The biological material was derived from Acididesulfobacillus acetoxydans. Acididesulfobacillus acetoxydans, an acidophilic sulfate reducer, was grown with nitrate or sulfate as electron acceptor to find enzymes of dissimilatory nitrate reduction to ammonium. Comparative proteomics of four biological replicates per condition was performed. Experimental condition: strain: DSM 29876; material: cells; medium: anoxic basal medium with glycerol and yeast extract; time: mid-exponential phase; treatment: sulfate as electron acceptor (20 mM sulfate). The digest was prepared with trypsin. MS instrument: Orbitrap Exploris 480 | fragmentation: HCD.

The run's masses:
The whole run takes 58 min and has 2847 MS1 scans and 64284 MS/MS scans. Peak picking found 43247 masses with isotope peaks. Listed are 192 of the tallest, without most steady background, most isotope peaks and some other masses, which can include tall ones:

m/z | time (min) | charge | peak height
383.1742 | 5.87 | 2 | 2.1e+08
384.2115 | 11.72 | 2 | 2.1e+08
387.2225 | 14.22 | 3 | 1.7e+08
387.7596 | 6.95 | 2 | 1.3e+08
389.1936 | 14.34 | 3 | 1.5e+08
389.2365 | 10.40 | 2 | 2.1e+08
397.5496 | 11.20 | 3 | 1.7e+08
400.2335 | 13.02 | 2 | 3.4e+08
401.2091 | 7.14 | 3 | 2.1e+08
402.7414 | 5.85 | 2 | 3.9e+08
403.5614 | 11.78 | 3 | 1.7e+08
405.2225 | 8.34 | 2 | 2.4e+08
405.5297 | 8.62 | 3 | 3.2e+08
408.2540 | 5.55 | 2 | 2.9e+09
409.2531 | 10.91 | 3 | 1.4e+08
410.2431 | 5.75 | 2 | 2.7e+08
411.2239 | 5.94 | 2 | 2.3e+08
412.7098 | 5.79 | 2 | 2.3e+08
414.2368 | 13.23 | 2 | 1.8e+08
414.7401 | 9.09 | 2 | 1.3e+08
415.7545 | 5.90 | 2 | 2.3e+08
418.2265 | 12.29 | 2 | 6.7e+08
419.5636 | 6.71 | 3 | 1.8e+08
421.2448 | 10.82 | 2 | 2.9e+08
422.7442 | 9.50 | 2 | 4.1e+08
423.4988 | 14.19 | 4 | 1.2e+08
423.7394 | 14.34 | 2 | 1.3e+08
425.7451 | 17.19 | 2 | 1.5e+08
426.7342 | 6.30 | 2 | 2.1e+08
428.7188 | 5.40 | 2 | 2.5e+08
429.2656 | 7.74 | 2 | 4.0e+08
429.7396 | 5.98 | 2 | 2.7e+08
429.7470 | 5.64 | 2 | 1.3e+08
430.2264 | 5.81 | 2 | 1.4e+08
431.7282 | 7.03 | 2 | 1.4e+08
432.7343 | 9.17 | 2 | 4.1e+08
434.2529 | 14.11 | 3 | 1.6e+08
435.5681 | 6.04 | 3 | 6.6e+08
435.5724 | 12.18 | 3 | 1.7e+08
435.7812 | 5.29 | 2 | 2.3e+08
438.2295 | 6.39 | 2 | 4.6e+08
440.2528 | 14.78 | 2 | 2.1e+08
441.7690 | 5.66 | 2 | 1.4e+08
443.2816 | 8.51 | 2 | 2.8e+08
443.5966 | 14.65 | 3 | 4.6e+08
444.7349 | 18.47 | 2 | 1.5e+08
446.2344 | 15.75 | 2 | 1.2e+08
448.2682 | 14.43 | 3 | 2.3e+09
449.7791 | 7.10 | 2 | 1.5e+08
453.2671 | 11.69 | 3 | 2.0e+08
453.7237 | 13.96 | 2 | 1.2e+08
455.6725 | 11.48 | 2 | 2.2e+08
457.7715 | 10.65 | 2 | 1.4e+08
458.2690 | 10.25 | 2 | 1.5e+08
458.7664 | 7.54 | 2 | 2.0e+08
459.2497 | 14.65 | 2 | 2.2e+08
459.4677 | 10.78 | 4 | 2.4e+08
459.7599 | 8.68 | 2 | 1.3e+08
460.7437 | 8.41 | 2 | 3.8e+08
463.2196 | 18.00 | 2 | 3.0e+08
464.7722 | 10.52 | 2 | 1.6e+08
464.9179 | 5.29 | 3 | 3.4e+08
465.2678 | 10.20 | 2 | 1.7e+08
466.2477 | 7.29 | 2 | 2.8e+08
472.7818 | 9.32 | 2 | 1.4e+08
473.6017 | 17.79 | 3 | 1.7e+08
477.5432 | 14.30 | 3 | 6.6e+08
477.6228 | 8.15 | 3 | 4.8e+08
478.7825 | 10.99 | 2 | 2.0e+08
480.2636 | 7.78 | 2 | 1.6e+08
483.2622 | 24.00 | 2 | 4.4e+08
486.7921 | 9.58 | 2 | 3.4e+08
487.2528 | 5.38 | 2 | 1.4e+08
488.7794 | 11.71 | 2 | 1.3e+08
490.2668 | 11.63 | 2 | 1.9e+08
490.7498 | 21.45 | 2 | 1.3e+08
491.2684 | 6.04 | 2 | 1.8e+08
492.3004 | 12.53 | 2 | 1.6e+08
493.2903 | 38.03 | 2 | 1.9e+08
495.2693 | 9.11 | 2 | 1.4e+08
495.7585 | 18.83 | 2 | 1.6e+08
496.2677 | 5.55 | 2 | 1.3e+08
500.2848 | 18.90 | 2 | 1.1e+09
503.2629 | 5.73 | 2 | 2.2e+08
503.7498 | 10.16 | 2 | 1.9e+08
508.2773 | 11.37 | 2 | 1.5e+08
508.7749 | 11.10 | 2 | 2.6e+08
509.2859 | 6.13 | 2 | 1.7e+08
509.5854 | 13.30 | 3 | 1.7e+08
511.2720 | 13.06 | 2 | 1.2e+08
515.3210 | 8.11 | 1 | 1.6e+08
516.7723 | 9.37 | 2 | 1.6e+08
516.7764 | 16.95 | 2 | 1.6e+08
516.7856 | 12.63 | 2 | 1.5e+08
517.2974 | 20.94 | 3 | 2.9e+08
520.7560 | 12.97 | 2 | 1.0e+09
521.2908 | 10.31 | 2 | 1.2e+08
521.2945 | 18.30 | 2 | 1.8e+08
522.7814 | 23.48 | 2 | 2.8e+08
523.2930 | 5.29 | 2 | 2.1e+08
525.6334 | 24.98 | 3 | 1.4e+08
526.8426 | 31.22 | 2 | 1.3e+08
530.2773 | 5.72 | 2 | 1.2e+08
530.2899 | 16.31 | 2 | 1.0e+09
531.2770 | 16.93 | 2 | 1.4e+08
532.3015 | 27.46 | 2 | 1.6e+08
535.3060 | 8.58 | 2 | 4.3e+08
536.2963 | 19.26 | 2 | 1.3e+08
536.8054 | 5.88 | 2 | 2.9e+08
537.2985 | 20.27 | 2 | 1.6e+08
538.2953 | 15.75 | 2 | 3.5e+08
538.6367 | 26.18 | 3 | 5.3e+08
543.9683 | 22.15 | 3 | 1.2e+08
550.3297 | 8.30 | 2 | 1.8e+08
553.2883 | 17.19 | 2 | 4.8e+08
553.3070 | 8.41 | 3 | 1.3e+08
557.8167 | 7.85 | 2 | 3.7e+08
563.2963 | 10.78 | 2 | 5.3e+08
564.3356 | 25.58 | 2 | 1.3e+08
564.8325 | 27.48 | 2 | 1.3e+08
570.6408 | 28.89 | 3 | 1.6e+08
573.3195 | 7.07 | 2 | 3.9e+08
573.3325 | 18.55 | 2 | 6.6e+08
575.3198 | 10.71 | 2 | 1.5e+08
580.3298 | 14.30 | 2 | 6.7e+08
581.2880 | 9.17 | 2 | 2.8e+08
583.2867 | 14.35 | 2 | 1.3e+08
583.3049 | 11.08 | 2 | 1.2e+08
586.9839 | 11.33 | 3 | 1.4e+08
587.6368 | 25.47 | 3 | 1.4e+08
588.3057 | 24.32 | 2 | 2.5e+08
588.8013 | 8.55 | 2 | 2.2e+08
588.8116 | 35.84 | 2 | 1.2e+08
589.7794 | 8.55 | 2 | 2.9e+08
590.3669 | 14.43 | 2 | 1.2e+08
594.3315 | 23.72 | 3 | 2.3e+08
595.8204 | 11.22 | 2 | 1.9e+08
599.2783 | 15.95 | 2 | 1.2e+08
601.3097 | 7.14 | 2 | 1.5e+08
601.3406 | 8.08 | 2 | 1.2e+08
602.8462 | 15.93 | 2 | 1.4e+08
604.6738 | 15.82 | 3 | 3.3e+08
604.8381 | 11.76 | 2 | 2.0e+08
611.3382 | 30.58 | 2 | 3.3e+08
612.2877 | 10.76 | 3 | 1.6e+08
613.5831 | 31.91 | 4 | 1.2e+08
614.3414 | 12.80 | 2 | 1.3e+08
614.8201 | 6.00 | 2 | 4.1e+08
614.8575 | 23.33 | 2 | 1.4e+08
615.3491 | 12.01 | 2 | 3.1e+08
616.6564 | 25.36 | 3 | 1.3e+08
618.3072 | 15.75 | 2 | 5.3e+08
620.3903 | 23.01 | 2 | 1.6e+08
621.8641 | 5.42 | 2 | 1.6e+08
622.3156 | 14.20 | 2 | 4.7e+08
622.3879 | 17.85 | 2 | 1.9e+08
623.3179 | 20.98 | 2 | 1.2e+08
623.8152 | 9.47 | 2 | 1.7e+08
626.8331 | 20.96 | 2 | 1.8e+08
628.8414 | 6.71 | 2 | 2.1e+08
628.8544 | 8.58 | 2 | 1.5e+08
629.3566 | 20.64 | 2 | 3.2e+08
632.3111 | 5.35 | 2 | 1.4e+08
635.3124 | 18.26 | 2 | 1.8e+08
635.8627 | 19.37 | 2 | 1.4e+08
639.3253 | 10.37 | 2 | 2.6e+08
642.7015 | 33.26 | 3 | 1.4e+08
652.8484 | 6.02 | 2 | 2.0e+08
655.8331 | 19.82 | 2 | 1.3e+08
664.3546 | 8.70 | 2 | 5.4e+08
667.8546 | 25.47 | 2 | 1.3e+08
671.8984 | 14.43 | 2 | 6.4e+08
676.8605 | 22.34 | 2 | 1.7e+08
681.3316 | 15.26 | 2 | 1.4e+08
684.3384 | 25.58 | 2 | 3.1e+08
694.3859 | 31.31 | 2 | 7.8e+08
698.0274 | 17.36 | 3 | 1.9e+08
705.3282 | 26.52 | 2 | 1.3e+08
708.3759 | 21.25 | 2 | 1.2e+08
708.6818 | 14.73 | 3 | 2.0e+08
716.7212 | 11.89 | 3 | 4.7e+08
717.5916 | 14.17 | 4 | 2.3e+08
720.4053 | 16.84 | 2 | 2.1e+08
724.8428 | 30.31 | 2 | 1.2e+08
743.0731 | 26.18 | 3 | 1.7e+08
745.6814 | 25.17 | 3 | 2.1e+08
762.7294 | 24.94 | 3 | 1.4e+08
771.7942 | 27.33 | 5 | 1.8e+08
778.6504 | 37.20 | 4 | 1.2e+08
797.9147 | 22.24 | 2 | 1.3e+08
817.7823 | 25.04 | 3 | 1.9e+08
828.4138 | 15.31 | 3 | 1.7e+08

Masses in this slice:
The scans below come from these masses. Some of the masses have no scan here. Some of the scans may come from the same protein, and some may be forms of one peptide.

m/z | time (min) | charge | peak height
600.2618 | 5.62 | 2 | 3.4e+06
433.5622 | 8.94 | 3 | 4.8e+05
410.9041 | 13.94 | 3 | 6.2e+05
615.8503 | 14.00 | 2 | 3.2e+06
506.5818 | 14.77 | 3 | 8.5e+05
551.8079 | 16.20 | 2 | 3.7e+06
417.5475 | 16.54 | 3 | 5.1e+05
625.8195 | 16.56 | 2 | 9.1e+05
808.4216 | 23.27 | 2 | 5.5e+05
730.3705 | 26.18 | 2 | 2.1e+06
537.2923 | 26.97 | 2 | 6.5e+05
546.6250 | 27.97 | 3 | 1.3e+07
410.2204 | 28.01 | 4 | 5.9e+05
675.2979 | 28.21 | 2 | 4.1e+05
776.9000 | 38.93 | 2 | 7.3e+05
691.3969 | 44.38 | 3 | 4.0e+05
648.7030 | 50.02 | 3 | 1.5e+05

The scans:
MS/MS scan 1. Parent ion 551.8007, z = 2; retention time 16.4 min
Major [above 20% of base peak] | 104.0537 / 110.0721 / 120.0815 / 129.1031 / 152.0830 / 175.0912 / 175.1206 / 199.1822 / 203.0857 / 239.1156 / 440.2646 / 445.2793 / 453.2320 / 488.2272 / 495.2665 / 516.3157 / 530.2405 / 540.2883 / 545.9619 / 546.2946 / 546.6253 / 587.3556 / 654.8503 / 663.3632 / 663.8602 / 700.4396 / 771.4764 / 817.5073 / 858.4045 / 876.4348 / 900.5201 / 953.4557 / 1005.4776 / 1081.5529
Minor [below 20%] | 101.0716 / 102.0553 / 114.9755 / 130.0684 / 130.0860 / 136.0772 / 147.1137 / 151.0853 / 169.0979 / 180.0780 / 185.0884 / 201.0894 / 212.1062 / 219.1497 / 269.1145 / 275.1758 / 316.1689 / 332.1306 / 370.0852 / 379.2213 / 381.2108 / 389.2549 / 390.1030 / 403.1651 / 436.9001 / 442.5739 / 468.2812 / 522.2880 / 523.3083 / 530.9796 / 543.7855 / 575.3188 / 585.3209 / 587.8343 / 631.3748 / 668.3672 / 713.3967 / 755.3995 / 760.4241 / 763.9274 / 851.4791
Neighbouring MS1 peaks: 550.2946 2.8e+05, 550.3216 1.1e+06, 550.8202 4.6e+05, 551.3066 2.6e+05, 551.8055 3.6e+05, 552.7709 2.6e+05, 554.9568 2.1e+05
What it could be:
1) MAEAIAAGIQK	99%
Peak assignments:
m/z 147.1137: y1
m/z 275.1758: y2
m/z 445.2793: y4
m/z 516.3157: y5
m/z 587.3556: y6
m/z 700.4396: y7
m/z 771.4764: y8
m/z 900.5201: y9
m/z 203.0857: b2
m/z 332.1306: b3
m/z 403.1651: b4
m/z 129.1031: y1-H2O
m/z 130.0860: y1-NH3
m/z 175.0912: a2
m/z 101.0716: imm. Q
m/z 102.0553: imm. E
m/z 104.0537: imm. M

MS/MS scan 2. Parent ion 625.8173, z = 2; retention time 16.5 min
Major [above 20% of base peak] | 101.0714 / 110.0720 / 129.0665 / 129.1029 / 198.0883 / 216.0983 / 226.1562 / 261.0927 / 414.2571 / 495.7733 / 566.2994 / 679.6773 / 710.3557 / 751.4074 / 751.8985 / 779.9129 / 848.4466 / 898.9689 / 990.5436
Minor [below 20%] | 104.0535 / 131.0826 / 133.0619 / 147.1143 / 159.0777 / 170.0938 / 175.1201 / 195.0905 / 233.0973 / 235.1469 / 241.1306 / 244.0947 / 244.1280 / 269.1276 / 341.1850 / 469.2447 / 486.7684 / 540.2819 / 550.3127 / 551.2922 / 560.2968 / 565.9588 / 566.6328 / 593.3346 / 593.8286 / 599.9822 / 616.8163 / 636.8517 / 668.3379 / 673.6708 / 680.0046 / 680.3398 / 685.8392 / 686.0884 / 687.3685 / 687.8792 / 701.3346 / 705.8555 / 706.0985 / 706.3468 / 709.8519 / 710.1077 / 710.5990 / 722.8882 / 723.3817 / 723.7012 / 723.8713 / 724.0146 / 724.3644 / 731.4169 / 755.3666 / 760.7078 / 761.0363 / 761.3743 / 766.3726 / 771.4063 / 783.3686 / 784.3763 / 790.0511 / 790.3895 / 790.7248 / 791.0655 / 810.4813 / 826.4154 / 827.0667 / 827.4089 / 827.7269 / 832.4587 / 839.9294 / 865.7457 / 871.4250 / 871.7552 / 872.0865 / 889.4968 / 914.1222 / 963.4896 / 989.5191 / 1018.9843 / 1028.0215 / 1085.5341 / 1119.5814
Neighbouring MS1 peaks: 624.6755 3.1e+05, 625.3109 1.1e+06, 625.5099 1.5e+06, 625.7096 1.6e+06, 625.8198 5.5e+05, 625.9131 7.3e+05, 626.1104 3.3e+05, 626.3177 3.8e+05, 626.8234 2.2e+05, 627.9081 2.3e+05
What it could be:
1) METGTWERIK	90%
Peak assignments:
m/z 147.1143: y1
m/z 731.4169: y5
m/z 832.4587: y6
m/z 889.4968: y7
m/z 990.5436: y8
m/z 495.7733: y8²⁺
m/z 1119.5814: y9
m/z 560.2968: y9²⁺
m/z 261.0927: b2
m/z 129.1029: y1-H2O
m/z 486.7684: y8-H2O²⁺
m/z 551.2922: y9-H2O²⁺
m/z 233.0973: a2
m/z 616.8163: parent-H2O²⁺
m/z 104.0535: imm. M

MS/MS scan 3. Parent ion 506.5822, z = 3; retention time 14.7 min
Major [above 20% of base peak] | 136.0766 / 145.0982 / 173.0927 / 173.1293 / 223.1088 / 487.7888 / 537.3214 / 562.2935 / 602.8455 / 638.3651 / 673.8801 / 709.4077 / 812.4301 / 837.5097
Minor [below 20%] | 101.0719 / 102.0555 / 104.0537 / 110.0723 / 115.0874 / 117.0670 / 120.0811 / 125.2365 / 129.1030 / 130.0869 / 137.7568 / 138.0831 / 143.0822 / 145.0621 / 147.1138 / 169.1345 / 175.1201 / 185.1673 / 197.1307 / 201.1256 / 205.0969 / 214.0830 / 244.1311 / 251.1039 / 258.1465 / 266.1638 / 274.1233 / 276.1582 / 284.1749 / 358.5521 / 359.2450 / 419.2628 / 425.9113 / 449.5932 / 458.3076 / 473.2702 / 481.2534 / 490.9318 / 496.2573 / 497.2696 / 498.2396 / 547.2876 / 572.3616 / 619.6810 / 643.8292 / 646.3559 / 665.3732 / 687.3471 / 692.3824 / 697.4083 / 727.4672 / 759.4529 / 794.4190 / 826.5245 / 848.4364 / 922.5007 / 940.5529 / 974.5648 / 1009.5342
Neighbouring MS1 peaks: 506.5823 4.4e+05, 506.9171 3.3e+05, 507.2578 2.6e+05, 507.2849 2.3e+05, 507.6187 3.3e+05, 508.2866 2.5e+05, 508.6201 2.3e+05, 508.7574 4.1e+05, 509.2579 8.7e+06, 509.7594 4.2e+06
What it could be:
1) GSSYNSYLVRDEK	99%
Peak assignments:
m/z 147.1138: y1
m/z 276.1582: y2
m/z 547.2876: y4
m/z 646.3559: y5
m/z 759.4529: y6
m/z 922.5007: y7
m/z 1009.5342: y8
m/z 562.2935: y9²⁺
m/z 643.8292: y10²⁺
m/z 687.3471: y11²⁺
m/z 145.0621: b2
m/z 129.1030: y1-H2O
m/z 130.0869: y1-NH3
m/z 258.1465: y2-H2O
m/z 214.0830: b3-H2O
m/z 117.0670: a2
m/z 102.0555: imm. E
m/z 136.0766: imm. Y

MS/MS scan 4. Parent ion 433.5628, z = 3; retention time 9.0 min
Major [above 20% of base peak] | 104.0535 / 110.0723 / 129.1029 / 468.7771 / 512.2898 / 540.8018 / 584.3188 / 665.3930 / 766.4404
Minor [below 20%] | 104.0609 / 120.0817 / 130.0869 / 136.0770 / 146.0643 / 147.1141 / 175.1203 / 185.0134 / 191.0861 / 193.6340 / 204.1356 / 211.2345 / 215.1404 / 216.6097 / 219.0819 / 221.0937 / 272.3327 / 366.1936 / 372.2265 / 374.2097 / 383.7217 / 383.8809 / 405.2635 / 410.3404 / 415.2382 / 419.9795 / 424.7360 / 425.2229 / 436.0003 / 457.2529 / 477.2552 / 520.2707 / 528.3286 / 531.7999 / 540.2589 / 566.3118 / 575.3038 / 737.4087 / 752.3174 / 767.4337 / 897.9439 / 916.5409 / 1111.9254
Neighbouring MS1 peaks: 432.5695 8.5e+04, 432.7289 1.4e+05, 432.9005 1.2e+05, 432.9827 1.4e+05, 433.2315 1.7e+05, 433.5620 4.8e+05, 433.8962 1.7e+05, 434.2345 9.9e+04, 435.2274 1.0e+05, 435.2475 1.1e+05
What it could be: no reliable match

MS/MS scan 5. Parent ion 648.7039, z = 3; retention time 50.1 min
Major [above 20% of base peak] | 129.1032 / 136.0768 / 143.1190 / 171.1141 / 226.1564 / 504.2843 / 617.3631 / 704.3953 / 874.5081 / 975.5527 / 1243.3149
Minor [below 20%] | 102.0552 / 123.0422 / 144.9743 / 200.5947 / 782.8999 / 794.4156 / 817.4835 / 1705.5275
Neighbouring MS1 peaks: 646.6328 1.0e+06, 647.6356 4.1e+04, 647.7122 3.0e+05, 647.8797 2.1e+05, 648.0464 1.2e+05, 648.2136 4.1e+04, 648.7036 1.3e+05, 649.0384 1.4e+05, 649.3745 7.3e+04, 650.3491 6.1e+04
What it could be:
1) GLSLADVAEITGLSLETVR	90%
Peak assignments:
m/z 504.2843: y4
m/z 617.3631: y5
m/z 704.3953: y6
m/z 817.4835: y7
m/z 874.5081: y8
m/z 975.5527: y9
m/z 171.1141: b2
m/z 143.1190: a2
m/z 102.0552: imm. E

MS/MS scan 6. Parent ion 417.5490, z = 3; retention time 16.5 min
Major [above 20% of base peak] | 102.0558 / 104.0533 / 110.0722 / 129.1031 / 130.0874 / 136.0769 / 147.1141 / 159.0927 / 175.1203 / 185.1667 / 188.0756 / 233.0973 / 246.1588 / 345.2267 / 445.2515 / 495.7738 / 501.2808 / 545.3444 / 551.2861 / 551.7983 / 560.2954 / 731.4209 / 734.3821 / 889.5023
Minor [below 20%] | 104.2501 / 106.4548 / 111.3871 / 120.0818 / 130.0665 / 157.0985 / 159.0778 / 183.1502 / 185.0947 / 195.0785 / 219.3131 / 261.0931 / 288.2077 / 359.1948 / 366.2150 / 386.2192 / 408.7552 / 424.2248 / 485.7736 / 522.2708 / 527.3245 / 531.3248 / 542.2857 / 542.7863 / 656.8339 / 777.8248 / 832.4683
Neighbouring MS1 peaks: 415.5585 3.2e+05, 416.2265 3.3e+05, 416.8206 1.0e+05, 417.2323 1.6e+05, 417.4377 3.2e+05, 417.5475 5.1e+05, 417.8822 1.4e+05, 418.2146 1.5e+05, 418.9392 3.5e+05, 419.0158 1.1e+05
Same neutral mass as scan 2, at another charge and at about the same time. Shared peaks include that scan's b2, y1, y5, y6, y7, y8²⁺ and y9²⁺.
What it could be:
1) METGTWERIK	99%
Peak assignments:
m/z 147.1141: y1
m/z 545.3444: y4
m/z 731.4209: y5
m/z 366.2150: y5²⁺
m/z 832.4683: y6
m/z 889.5023: y7
m/z 445.2515: y7²⁺
m/z 495.7738: y8²⁺
m/z 560.2954: y9²⁺
m/z 261.0931: b2
m/z 129.1031: y1-H2O
m/z 130.0874: y1-NH3
m/z 527.3245: y4-H2O
m/z 551.2861: y9-H2O²⁺
m/z 233.0973: a2
m/z 159.0778: int. TG
m/z 102.0558: imm. E
m/z 104.0533: imm. M
m/z 159.0927: imm. W

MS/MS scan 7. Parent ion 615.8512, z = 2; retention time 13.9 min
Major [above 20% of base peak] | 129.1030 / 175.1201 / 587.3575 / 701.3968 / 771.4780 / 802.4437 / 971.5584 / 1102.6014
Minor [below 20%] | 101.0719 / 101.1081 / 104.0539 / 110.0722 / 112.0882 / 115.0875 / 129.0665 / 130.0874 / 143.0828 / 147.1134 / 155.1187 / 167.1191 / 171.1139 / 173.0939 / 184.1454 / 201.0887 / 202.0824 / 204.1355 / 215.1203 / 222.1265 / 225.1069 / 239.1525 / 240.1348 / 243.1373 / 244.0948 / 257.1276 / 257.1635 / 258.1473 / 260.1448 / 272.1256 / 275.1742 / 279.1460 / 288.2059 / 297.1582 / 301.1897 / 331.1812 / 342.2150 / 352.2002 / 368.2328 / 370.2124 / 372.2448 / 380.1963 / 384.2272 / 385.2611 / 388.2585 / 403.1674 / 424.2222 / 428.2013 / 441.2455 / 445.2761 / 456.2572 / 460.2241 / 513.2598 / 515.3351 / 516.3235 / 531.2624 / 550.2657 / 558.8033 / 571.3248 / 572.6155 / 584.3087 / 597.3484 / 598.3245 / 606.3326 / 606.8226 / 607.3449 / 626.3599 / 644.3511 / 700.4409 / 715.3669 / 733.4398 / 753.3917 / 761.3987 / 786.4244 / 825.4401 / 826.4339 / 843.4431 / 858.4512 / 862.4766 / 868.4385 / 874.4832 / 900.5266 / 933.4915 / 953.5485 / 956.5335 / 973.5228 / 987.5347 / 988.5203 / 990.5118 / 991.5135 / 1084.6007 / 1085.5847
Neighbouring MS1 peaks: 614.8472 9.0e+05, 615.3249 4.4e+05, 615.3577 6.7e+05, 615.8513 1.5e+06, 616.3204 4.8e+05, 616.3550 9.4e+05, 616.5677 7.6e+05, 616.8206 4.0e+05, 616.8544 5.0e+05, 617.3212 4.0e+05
Compared with scan 1, the neutral mass is about 128.10 Da heavier. Shared peaks include that scan's y1, y2, y4, y5, y6, y7, y8 and y9. Moved by the same mass: that scan's b2 to 331.1812 (b3 here), b3 to 460.2241 (b4 here), b4 to 531.2624 (b5 here).
What it could be:
1) KMAEAIAAGIQK	99%
Peak assignments:
m/z 147.1134: y1
m/z 275.1742: y2
m/z 388.2585: y3
m/z 445.2761: y4
m/z 516.3235: y5
m/z 587.3575: y6
m/z 700.4409: y7
m/z 771.4780: y8
m/z 900.5266: y9
m/z 971.5584: y10
m/z 1102.6014: y11
m/z 260.1448: b2
m/z 331.1812: b3
m/z 460.2241: b4
m/z 531.2624: b5
m/z 644.3511: b6
m/z 786.4244: b8
m/z 843.4431: b9
m/z 956.5335: b10
m/z 1084.6007: b11
m/z 129.1030: y1-H2O
m/z 130.0874: y1-NH3
m/z 257.1635: y2-H2O
m/z 258.1473: y2-NH3
m/z 342.2150: y7-NH3²⁺
m/z 953.5485: y10-H2O
m/z 1085.5847: y11-NH3
m/z 513.2598: b5-H2O
m/z 825.4401: b9-H2O
m/z 826.4339: b9-NH3
m/z 101.1081: a1
m/z 607.3449: parent-NH3²⁺
m/z 272.1256: int. AEA
m/z 370.2124: int. AGIQ
m/z 403.1674: int. MAEA
m/z 101.0719: imm. Q
m/z 104.0539: imm. M

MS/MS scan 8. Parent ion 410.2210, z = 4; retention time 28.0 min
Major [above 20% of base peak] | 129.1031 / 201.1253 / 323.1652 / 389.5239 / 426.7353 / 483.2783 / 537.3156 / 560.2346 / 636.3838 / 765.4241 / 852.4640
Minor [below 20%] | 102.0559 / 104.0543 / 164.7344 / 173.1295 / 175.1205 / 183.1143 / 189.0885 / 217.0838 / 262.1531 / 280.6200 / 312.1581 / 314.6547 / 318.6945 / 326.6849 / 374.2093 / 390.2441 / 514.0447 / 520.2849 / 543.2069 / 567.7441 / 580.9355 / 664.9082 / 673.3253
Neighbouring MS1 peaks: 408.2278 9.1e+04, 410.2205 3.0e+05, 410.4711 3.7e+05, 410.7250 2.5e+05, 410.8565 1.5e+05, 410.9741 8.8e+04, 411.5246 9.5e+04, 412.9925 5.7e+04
What it could be:
1) SDKNDILSEVFKSR	99%
Peak assignments:
m/z 175.1205: y1
m/z 262.1531: y2
m/z 390.2441: y3
m/z 537.3156: y4
m/z 636.3838: y5
m/z 318.6945: y5²⁺
m/z 765.4241: y6
m/z 852.4640: y7
m/z 426.7353: y7²⁺
m/z 483.2783: y8²⁺
m/z 560.2346: b5
m/z 280.6200: b5²⁺
m/z 673.3253: b6
m/z 520.2849: y4-NH3
m/z 374.2093: y6-H2O²⁺
m/z 543.2069: b5-NH3
m/z 173.1295: int. LS-CO
m/z 183.1143: int. LS-H2O
m/z 189.0885: int. SE-CO
m/z 201.1253: int. LS
m/z 217.0838: int. SE
m/z 102.0559: imm. E

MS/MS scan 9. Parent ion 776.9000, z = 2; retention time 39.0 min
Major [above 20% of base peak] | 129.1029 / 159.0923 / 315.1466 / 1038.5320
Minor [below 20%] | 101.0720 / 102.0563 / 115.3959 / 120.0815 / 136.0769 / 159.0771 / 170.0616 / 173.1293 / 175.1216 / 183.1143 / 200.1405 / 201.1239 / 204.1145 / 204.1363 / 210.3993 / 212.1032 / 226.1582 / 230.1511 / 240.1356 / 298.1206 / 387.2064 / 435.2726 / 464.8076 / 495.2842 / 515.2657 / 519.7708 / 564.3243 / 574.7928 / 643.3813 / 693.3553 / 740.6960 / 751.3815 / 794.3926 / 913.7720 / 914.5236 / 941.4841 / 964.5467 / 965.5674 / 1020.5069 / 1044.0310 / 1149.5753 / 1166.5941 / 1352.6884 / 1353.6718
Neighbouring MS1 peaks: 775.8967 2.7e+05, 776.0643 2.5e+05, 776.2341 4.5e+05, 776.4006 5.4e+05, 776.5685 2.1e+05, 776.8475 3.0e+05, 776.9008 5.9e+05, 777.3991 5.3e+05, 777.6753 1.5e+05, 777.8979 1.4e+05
What it could be:
1) TVWQPFTEEFIR	99%
Peak assignments:
m/z 175.1216: y1
m/z 435.2726: y3
m/z 564.3243: y4
m/z 693.3553: y5
m/z 794.3926: y6
m/z 941.4841: y7
m/z 1038.5320: y8
m/z 519.7708: y8²⁺
m/z 1166.5941: y9
m/z 1352.6884: y10
m/z 201.1239: b2
m/z 387.2064: b3
m/z 515.2657: b4
m/z 1020.5069: y8-H2O
m/z 1149.5753: y9-NH3
m/z 574.7928: y9-H2O²⁺
m/z 183.1143: b2-H2O
m/z 173.1293: a2
m/z 315.1466: int. WQ
m/z 101.0720: imm. Q
m/z 102.0563: imm. E
m/z 120.0815: imm. F
m/z 159.0923: imm. W

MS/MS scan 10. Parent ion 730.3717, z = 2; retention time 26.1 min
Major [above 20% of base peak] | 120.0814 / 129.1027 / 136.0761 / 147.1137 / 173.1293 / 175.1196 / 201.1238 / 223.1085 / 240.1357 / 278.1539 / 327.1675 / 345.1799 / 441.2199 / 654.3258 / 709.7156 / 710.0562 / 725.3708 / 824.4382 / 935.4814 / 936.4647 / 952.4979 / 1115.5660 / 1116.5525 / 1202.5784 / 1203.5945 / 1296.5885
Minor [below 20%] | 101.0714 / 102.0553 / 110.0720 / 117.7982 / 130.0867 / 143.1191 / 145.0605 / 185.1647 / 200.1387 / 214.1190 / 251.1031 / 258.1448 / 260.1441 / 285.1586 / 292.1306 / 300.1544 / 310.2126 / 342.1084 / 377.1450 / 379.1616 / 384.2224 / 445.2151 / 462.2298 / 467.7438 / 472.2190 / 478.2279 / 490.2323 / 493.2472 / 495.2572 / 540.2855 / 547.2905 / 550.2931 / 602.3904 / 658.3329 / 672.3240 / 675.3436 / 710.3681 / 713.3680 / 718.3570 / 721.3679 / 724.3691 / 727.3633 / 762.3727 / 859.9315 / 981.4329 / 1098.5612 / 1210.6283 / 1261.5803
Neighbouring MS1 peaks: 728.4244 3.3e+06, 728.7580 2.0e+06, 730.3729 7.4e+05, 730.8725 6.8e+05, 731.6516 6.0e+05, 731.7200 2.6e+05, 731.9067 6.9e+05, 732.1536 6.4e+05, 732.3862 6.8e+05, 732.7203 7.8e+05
What it could be:
1) GSLSYQVANVYMK	99%
Peak assignments:
m/z 147.1137: y1
m/z 278.1539: y2
m/z 441.2199: y3
m/z 540.2855: y4
m/z 654.3258: y5
m/z 725.3708: y6
m/z 824.4382: y7
m/z 952.4979: y8
m/z 1115.5660: y9
m/z 1202.5784: y10
m/z 658.3329: y11²⁺
m/z 145.0605: b2
m/z 258.1448: b3
m/z 345.1799: b4
m/z 129.1027: y1-H2O
m/z 130.0867: y1-NH3
m/z 260.1441: y2-H2O
m/z 935.4814: y8-NH3
m/z 240.1357: b3-H2O
m/z 327.1675: b4-H2O
m/z 490.2323: b5-H2O
m/z 1296.5885: b12-NH3
m/z 721.3679: parent-H2O²⁺
m/z 173.1293: int. SL-CO
m/z 201.1238: int. SL
m/z 214.1190: int. NV
m/z 223.1085: int. SY-CO
m/z 251.1031: int. SY
m/z 285.1586: int. VAN
m/z 292.1306: int. YQ
m/z 379.1616: int. SYQ
m/z 384.2224: int. VANV
m/z 478.2279: int. SYQV
m/z 101.0714: imm. Q
m/z 136.0761: imm. Y

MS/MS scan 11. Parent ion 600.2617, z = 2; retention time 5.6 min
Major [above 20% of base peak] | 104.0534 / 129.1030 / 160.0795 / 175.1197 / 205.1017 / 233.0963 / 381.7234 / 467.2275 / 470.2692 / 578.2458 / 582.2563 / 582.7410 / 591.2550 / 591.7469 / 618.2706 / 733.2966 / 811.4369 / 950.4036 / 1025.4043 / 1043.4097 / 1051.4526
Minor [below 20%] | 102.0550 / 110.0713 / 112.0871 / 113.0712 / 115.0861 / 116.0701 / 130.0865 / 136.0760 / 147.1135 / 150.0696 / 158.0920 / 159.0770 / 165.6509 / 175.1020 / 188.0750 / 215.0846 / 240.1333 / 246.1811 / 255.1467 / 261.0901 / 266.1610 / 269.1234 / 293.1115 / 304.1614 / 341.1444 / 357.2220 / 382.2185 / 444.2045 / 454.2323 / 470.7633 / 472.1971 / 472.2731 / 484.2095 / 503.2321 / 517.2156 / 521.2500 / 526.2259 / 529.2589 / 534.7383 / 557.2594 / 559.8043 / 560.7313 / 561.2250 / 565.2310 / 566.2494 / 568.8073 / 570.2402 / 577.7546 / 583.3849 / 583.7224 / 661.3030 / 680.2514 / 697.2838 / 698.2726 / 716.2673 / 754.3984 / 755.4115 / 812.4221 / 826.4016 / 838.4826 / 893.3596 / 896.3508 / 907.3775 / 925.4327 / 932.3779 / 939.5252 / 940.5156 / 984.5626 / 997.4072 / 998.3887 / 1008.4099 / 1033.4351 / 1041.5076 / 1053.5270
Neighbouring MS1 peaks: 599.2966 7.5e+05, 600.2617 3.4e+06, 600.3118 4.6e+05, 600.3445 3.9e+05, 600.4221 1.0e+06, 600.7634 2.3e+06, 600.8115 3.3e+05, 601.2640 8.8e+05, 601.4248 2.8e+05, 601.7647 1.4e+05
What it could be:
1) MTGGRDDYER	99%
Peak assignments:
m/z 175.1197: y1
m/z 304.1614: y2
m/z 467.2275: y3
m/z 582.2563: y4
m/z 697.2838: y5
m/z 484.2095: y8²⁺
m/z 534.7383: y9²⁺
m/z 233.0963: b2
m/z 503.2321: b5
m/z 618.2706: b6
m/z 733.2966: b7
m/z 896.3508: b8
m/z 1025.4043: b9
m/z 158.0920: y1-NH3
m/z 565.2310: y4-NH3
m/z 680.2514: y5-NH3
m/z 950.4036: y8-NH3
m/z 1051.4526: y9-NH3
m/z 526.2259: y9-NH3²⁺
m/z 215.0846: b2-H2O
m/z 716.2673: b7-NH3
m/z 205.1017: a2
m/z 997.4072: a9
m/z 591.2550: parent-H2O²⁺
m/z 591.7469: parent-NH3²⁺
m/z 159.0770: int. TG
m/z 102.0550: imm. E
m/z 104.0534: imm. M
m/z 112.0871: imm. R-NH3
m/z 136.0760: imm. Y

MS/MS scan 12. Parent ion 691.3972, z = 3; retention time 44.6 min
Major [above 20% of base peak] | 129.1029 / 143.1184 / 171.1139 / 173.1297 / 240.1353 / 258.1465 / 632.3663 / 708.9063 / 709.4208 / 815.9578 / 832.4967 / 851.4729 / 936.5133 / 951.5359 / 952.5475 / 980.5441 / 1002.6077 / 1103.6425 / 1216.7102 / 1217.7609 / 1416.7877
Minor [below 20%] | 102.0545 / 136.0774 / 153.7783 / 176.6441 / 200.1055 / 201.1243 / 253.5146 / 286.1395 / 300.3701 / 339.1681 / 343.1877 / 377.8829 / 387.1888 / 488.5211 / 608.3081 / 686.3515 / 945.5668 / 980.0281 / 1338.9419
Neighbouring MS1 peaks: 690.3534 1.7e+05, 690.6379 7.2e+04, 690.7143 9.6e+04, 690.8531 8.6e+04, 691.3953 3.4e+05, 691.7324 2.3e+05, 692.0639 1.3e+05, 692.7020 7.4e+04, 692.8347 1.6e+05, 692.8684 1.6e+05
Relative to scan 5, this peptide measures about 128.08 Da heavier. The peaks in common include scan 5's b2. Moved by the same mass: that scan's y4 to 632.3663 (y5 here), y7 to 945.5668 (y8 here), y8 to 1002.6077 (y9 here), y9 to 1103.6425 (y10 here).
What it could be:
1) GLSLADVAEITGLSLETVRK	99%
Peak assignments:
m/z 632.3663: y5
m/z 832.4967: y7
m/z 945.5668: y8
m/z 1002.6077: y9
m/z 1103.6425: y10
m/z 1216.7102: y11
m/z 1416.7877: y13
m/z 708.9063: y13²⁺
m/z 815.9578: y15²⁺
m/z 851.4729: y16²⁺
m/z 951.5359: y18²⁺
m/z 171.1139: b2
m/z 258.1465: b3
m/z 129.1029: y1-H2O
m/z 240.1353: b3-H2O
m/z 143.1184: a2
m/z 173.1297: int. LS-CO
m/z 201.1243: int. LS
m/z 286.1395: int. ADV
m/z 387.1888: int. SLAD
m/z 102.0545: imm. E

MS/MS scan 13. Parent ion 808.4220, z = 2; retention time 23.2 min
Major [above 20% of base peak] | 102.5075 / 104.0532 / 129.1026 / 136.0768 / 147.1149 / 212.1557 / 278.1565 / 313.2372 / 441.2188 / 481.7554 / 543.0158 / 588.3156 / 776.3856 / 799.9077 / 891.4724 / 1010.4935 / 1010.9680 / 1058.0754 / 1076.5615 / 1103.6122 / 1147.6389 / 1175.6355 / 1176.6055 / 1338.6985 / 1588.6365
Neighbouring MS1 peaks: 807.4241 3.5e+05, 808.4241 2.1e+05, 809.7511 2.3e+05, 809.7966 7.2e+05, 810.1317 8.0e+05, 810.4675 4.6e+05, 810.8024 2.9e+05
Compared with scan 10, the neutral mass is about 156.10 Da heavier. Shared peaks include that scan's y1, y2 and y3.
What it could be:
1) RGSLSYQVANVYMK	90%
Peak assignments:
m/z 147.1149: y1
m/z 278.1565: y2
m/z 441.2188: y3
m/z 891.4724: b8
m/z 481.7554: b9²⁺
m/z 1076.5615: b10
m/z 1175.6355: b11
m/z 588.3156: b11²⁺
m/z 1338.6985: b12
m/z 129.1026: y1-H2O
m/z 1147.6389: a11
m/z 799.9077: parent-NH3²⁺
m/z 104.0532: imm. M
m/z 136.0768: imm. Y

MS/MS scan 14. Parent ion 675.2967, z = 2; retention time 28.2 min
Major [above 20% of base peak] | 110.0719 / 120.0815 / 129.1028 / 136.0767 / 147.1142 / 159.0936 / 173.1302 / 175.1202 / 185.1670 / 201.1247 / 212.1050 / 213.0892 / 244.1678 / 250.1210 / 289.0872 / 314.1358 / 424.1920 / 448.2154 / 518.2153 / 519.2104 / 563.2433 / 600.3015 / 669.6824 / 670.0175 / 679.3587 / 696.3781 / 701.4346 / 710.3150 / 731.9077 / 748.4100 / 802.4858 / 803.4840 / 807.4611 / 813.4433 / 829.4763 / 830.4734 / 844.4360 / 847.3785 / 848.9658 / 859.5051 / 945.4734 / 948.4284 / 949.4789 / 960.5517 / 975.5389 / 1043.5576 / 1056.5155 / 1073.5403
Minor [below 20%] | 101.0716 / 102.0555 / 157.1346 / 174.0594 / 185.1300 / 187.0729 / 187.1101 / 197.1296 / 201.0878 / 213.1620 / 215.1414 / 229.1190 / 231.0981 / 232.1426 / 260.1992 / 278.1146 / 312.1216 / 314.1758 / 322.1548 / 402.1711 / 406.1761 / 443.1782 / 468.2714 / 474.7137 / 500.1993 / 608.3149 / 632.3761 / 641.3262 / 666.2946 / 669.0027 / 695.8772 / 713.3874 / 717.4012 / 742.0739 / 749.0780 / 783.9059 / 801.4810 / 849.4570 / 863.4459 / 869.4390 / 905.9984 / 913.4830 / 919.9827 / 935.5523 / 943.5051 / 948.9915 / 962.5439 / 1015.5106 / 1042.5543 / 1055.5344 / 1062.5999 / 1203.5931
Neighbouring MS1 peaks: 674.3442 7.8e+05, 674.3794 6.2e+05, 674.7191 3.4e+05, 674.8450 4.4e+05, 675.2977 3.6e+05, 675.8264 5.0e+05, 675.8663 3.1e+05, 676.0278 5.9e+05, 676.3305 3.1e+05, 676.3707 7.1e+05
What it could be:
1) [Acetyl]-MDLTHFDSEGR	99%
Peak assignments:
m/z 175.1202: y1
m/z 232.1426: y2
m/z 448.2154: y4
m/z 563.2433: y5
m/z 710.3150: y6
m/z 847.3785: y7
m/z 424.1920: y7²⁺
m/z 948.4284: y8
m/z 474.7137: y8²⁺
m/z 174.0594: b1
m/z 289.0872: b2
m/z 402.1711: b3
m/z 666.2946: parent-H2O²⁺
m/z 102.0555: imm. E
m/z 110.0719: imm. H
m/z 120.0815: imm. F

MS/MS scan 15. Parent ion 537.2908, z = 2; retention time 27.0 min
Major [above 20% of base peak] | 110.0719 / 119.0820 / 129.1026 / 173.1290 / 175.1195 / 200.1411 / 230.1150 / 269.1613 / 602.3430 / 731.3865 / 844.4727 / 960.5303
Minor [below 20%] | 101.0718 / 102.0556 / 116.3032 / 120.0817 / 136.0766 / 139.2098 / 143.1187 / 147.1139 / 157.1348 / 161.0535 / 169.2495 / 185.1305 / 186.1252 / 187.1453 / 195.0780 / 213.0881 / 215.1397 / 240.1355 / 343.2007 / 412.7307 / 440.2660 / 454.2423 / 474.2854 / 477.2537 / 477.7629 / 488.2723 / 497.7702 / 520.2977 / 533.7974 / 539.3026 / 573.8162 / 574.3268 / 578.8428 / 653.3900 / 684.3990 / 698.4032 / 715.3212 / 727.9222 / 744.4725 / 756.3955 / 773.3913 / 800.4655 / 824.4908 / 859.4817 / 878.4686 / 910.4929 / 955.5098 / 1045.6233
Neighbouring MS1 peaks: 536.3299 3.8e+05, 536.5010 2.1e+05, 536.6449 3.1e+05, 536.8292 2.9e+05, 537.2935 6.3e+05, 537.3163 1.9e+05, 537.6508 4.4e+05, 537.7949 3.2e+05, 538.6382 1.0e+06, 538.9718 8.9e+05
What it could be:
1) TQIEQWLR	99%
Peak assignments:
m/z 175.1195: y1
m/z 474.2854: y3
m/z 602.3430: y4
m/z 731.3865: y5
m/z 844.4727: y6
m/z 230.1150: b2
m/z 343.2007: b3
m/z 955.5098: y7-NH3
m/z 477.7629: y7-H2O²⁺
m/z 213.0881: b2-NH3
m/z 101.0718: imm. Q
m/z 102.0556: imm. E

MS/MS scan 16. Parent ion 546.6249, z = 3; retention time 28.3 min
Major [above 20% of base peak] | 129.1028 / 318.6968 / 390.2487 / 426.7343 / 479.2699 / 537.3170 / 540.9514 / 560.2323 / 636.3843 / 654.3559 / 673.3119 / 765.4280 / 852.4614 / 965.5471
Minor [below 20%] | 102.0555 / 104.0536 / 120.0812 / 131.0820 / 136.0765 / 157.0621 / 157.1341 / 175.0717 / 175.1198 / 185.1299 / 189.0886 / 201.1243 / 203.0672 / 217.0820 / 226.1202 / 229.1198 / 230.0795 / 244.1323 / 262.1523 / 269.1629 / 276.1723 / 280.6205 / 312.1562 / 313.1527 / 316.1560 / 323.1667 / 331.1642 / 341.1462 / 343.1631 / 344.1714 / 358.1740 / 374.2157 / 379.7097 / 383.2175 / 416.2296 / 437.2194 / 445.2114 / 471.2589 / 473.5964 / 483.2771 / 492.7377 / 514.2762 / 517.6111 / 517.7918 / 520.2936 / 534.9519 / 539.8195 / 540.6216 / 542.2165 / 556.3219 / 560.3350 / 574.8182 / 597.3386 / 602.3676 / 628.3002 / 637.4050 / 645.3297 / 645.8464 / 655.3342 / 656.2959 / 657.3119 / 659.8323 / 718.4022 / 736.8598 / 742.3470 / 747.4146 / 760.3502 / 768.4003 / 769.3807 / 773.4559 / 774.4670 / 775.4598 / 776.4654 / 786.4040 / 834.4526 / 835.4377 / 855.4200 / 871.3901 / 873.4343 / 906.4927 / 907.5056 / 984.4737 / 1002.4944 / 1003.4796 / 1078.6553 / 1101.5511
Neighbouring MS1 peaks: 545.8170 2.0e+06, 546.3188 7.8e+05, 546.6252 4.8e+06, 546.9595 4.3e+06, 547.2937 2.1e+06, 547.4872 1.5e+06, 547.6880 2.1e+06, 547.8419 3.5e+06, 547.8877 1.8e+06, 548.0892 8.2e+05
The same neutral mass as scan 8, at another charge and at about the same time. The peaks in common include scan 8's y3, y4, y5, y5²⁺, y6, y7, y7²⁺ and y8²⁺.
What it could be:
1) SDKNDILSEVFKSR	99%
Peak assignments:
m/z 175.1198: y1
m/z 262.1523: y2
m/z 390.2487: y3
m/z 537.3170: y4
m/z 269.1629: y4²⁺
m/z 636.3843: y5
m/z 318.6968: y5²⁺
m/z 765.4280: y6
m/z 383.2175: y6²⁺
m/z 852.4614: y7
m/z 426.7343: y7²⁺
m/z 965.5471: y8
m/z 483.2771: y8²⁺
m/z 539.8195: y9²⁺
m/z 597.3386: y10²⁺
m/z 654.3559: y11²⁺
m/z 718.4022: y12²⁺
m/z 479.2699: y12³⁺
m/z 517.6111: y13³⁺
m/z 203.0672: b2
m/z 331.1642: b3
m/z 445.2114: b4
m/z 560.2323: b5
m/z 280.6205: b5²⁺
m/z 673.3119: b6
m/z 786.4040: b7
m/z 873.4343: b8
m/z 437.2194: b8²⁺
m/z 1101.5511: b10
m/z 520.2936: y4-NH3
m/z 747.4146: y6-H2O
m/z 374.2157: y6-H2O²⁺
m/z 834.4526: y7-H2O
m/z 835.4377: y7-NH3
m/z 645.8464: y11-NH3²⁺
m/z 313.1527: b3-H2O
m/z 656.2959: b6-NH3
m/z 768.4003: b7-H2O
m/z 769.3807: b7-NH3
m/z 855.4200: b8-H2O
m/z 984.4737: b9-H2O
m/z 492.7377: b9-H2O²⁺
m/z 175.0717: a2
m/z 540.6216: parent-H2O³⁺
m/z 540.9514: parent-NH3³⁺
m/z 189.0886: int. SE-CO
m/z 201.1243: int. LS
m/z 217.0820: int. SE
m/z 229.1198: int. DI
m/z 230.0795: int. ND
m/z 244.1323: int. DK
m/z 276.1723: int. FK
m/z 343.1631: int. NDI
m/z 358.1740: int. DKN
m/z 471.2589: int. KNDI
m/z 102.0555: imm. E
m/z 120.0812: imm. F

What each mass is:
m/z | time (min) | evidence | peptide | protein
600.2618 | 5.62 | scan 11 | MTGGRDDYER | ArgK protein (A0A8S0XWU0)
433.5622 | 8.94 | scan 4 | unknown | -
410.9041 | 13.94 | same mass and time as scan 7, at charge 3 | KMAEAIAAGIQK | Anaerobic nitric oxide reductase flavorubredoxin (A0A8S0WYQ5)
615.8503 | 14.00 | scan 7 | KMAEAIAAGIQK | Anaerobic nitric oxide reductase flavorubredoxin (A0A8S0WYQ5)
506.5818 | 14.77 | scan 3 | GSSYNSYLVRDEK | Anaerobic nitric oxide reductase flavorubredoxin (A0A8S0WYQ5)
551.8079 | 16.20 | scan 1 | MAEAIAAGIQK | Anaerobic nitric oxide reductase flavorubredoxin (A0A8S0WYQ5)
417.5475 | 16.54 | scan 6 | METGTWERIK | moaC
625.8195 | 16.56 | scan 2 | METGTWERIK | moaC
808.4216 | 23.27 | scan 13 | RGSLSYQVANVYMK | Lambda repressor-like, DNA-binding domain protein (A0A8S0WYM4)
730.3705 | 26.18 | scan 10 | GSLSYQVANVYMK | Lambda repressor-like, DNA-binding domain protein (A0A8S0WYM4)
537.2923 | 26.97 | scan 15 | TQIEQWLR | Lambda repressor-like, DNA-binding domain protein (A0A8S0WYM4)
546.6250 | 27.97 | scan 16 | SDKNDILSEVFKSR | Anaerobic nitric oxide reductase flavorubredoxin (A0A8S0WYQ5)
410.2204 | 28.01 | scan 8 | SDKNDILSEVFKSR | Anaerobic nitric oxide reductase flavorubredoxin (A0A8S0WYQ5)
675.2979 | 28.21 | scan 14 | [Acetyl]-MDLTHFDSEGR | moaC
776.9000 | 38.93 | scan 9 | TVWQPFTEEFIR | Anaerobic nitric oxide reductase flavorubredoxin (A0A8S0WYQ5)
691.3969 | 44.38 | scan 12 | GLSLADVAEITGLSLETVRK | Lambda repressor-like, DNA-binding domain protein (A0A8S0WYM4)
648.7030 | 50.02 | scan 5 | GLSLADVAEITGLSLETVR | Lambda repressor-like, DNA-binding domain protein (A0A8S0WYM4)

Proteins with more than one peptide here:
- Scans 1, 3, 7, 8, 9 and 16: 5 peptides of Anaerobic nitric oxide reductase flavorubredoxin (DEACI_1566, A0A8S0WYQ5). These scans cover residues 32-44, 50-61, 265-276 and 291-304 of its 396 residues.
- Scans 2, 6 and 14: 2 peptides of Cyclic pyranopterin monophosphate synthase (moaC, A0A8S0WX52). These scans cover residues 1-11 and 35-44 of its 161 residues.
- Scans 5, 10, 12, 13 and 15: 5 peptides of Lambda repressor-like, DNA-binding domain protein (DEACI_1504, A0A8S0WYM4). These scans cover residues 118-131, 221-228 and 271-290 of its 297 residues.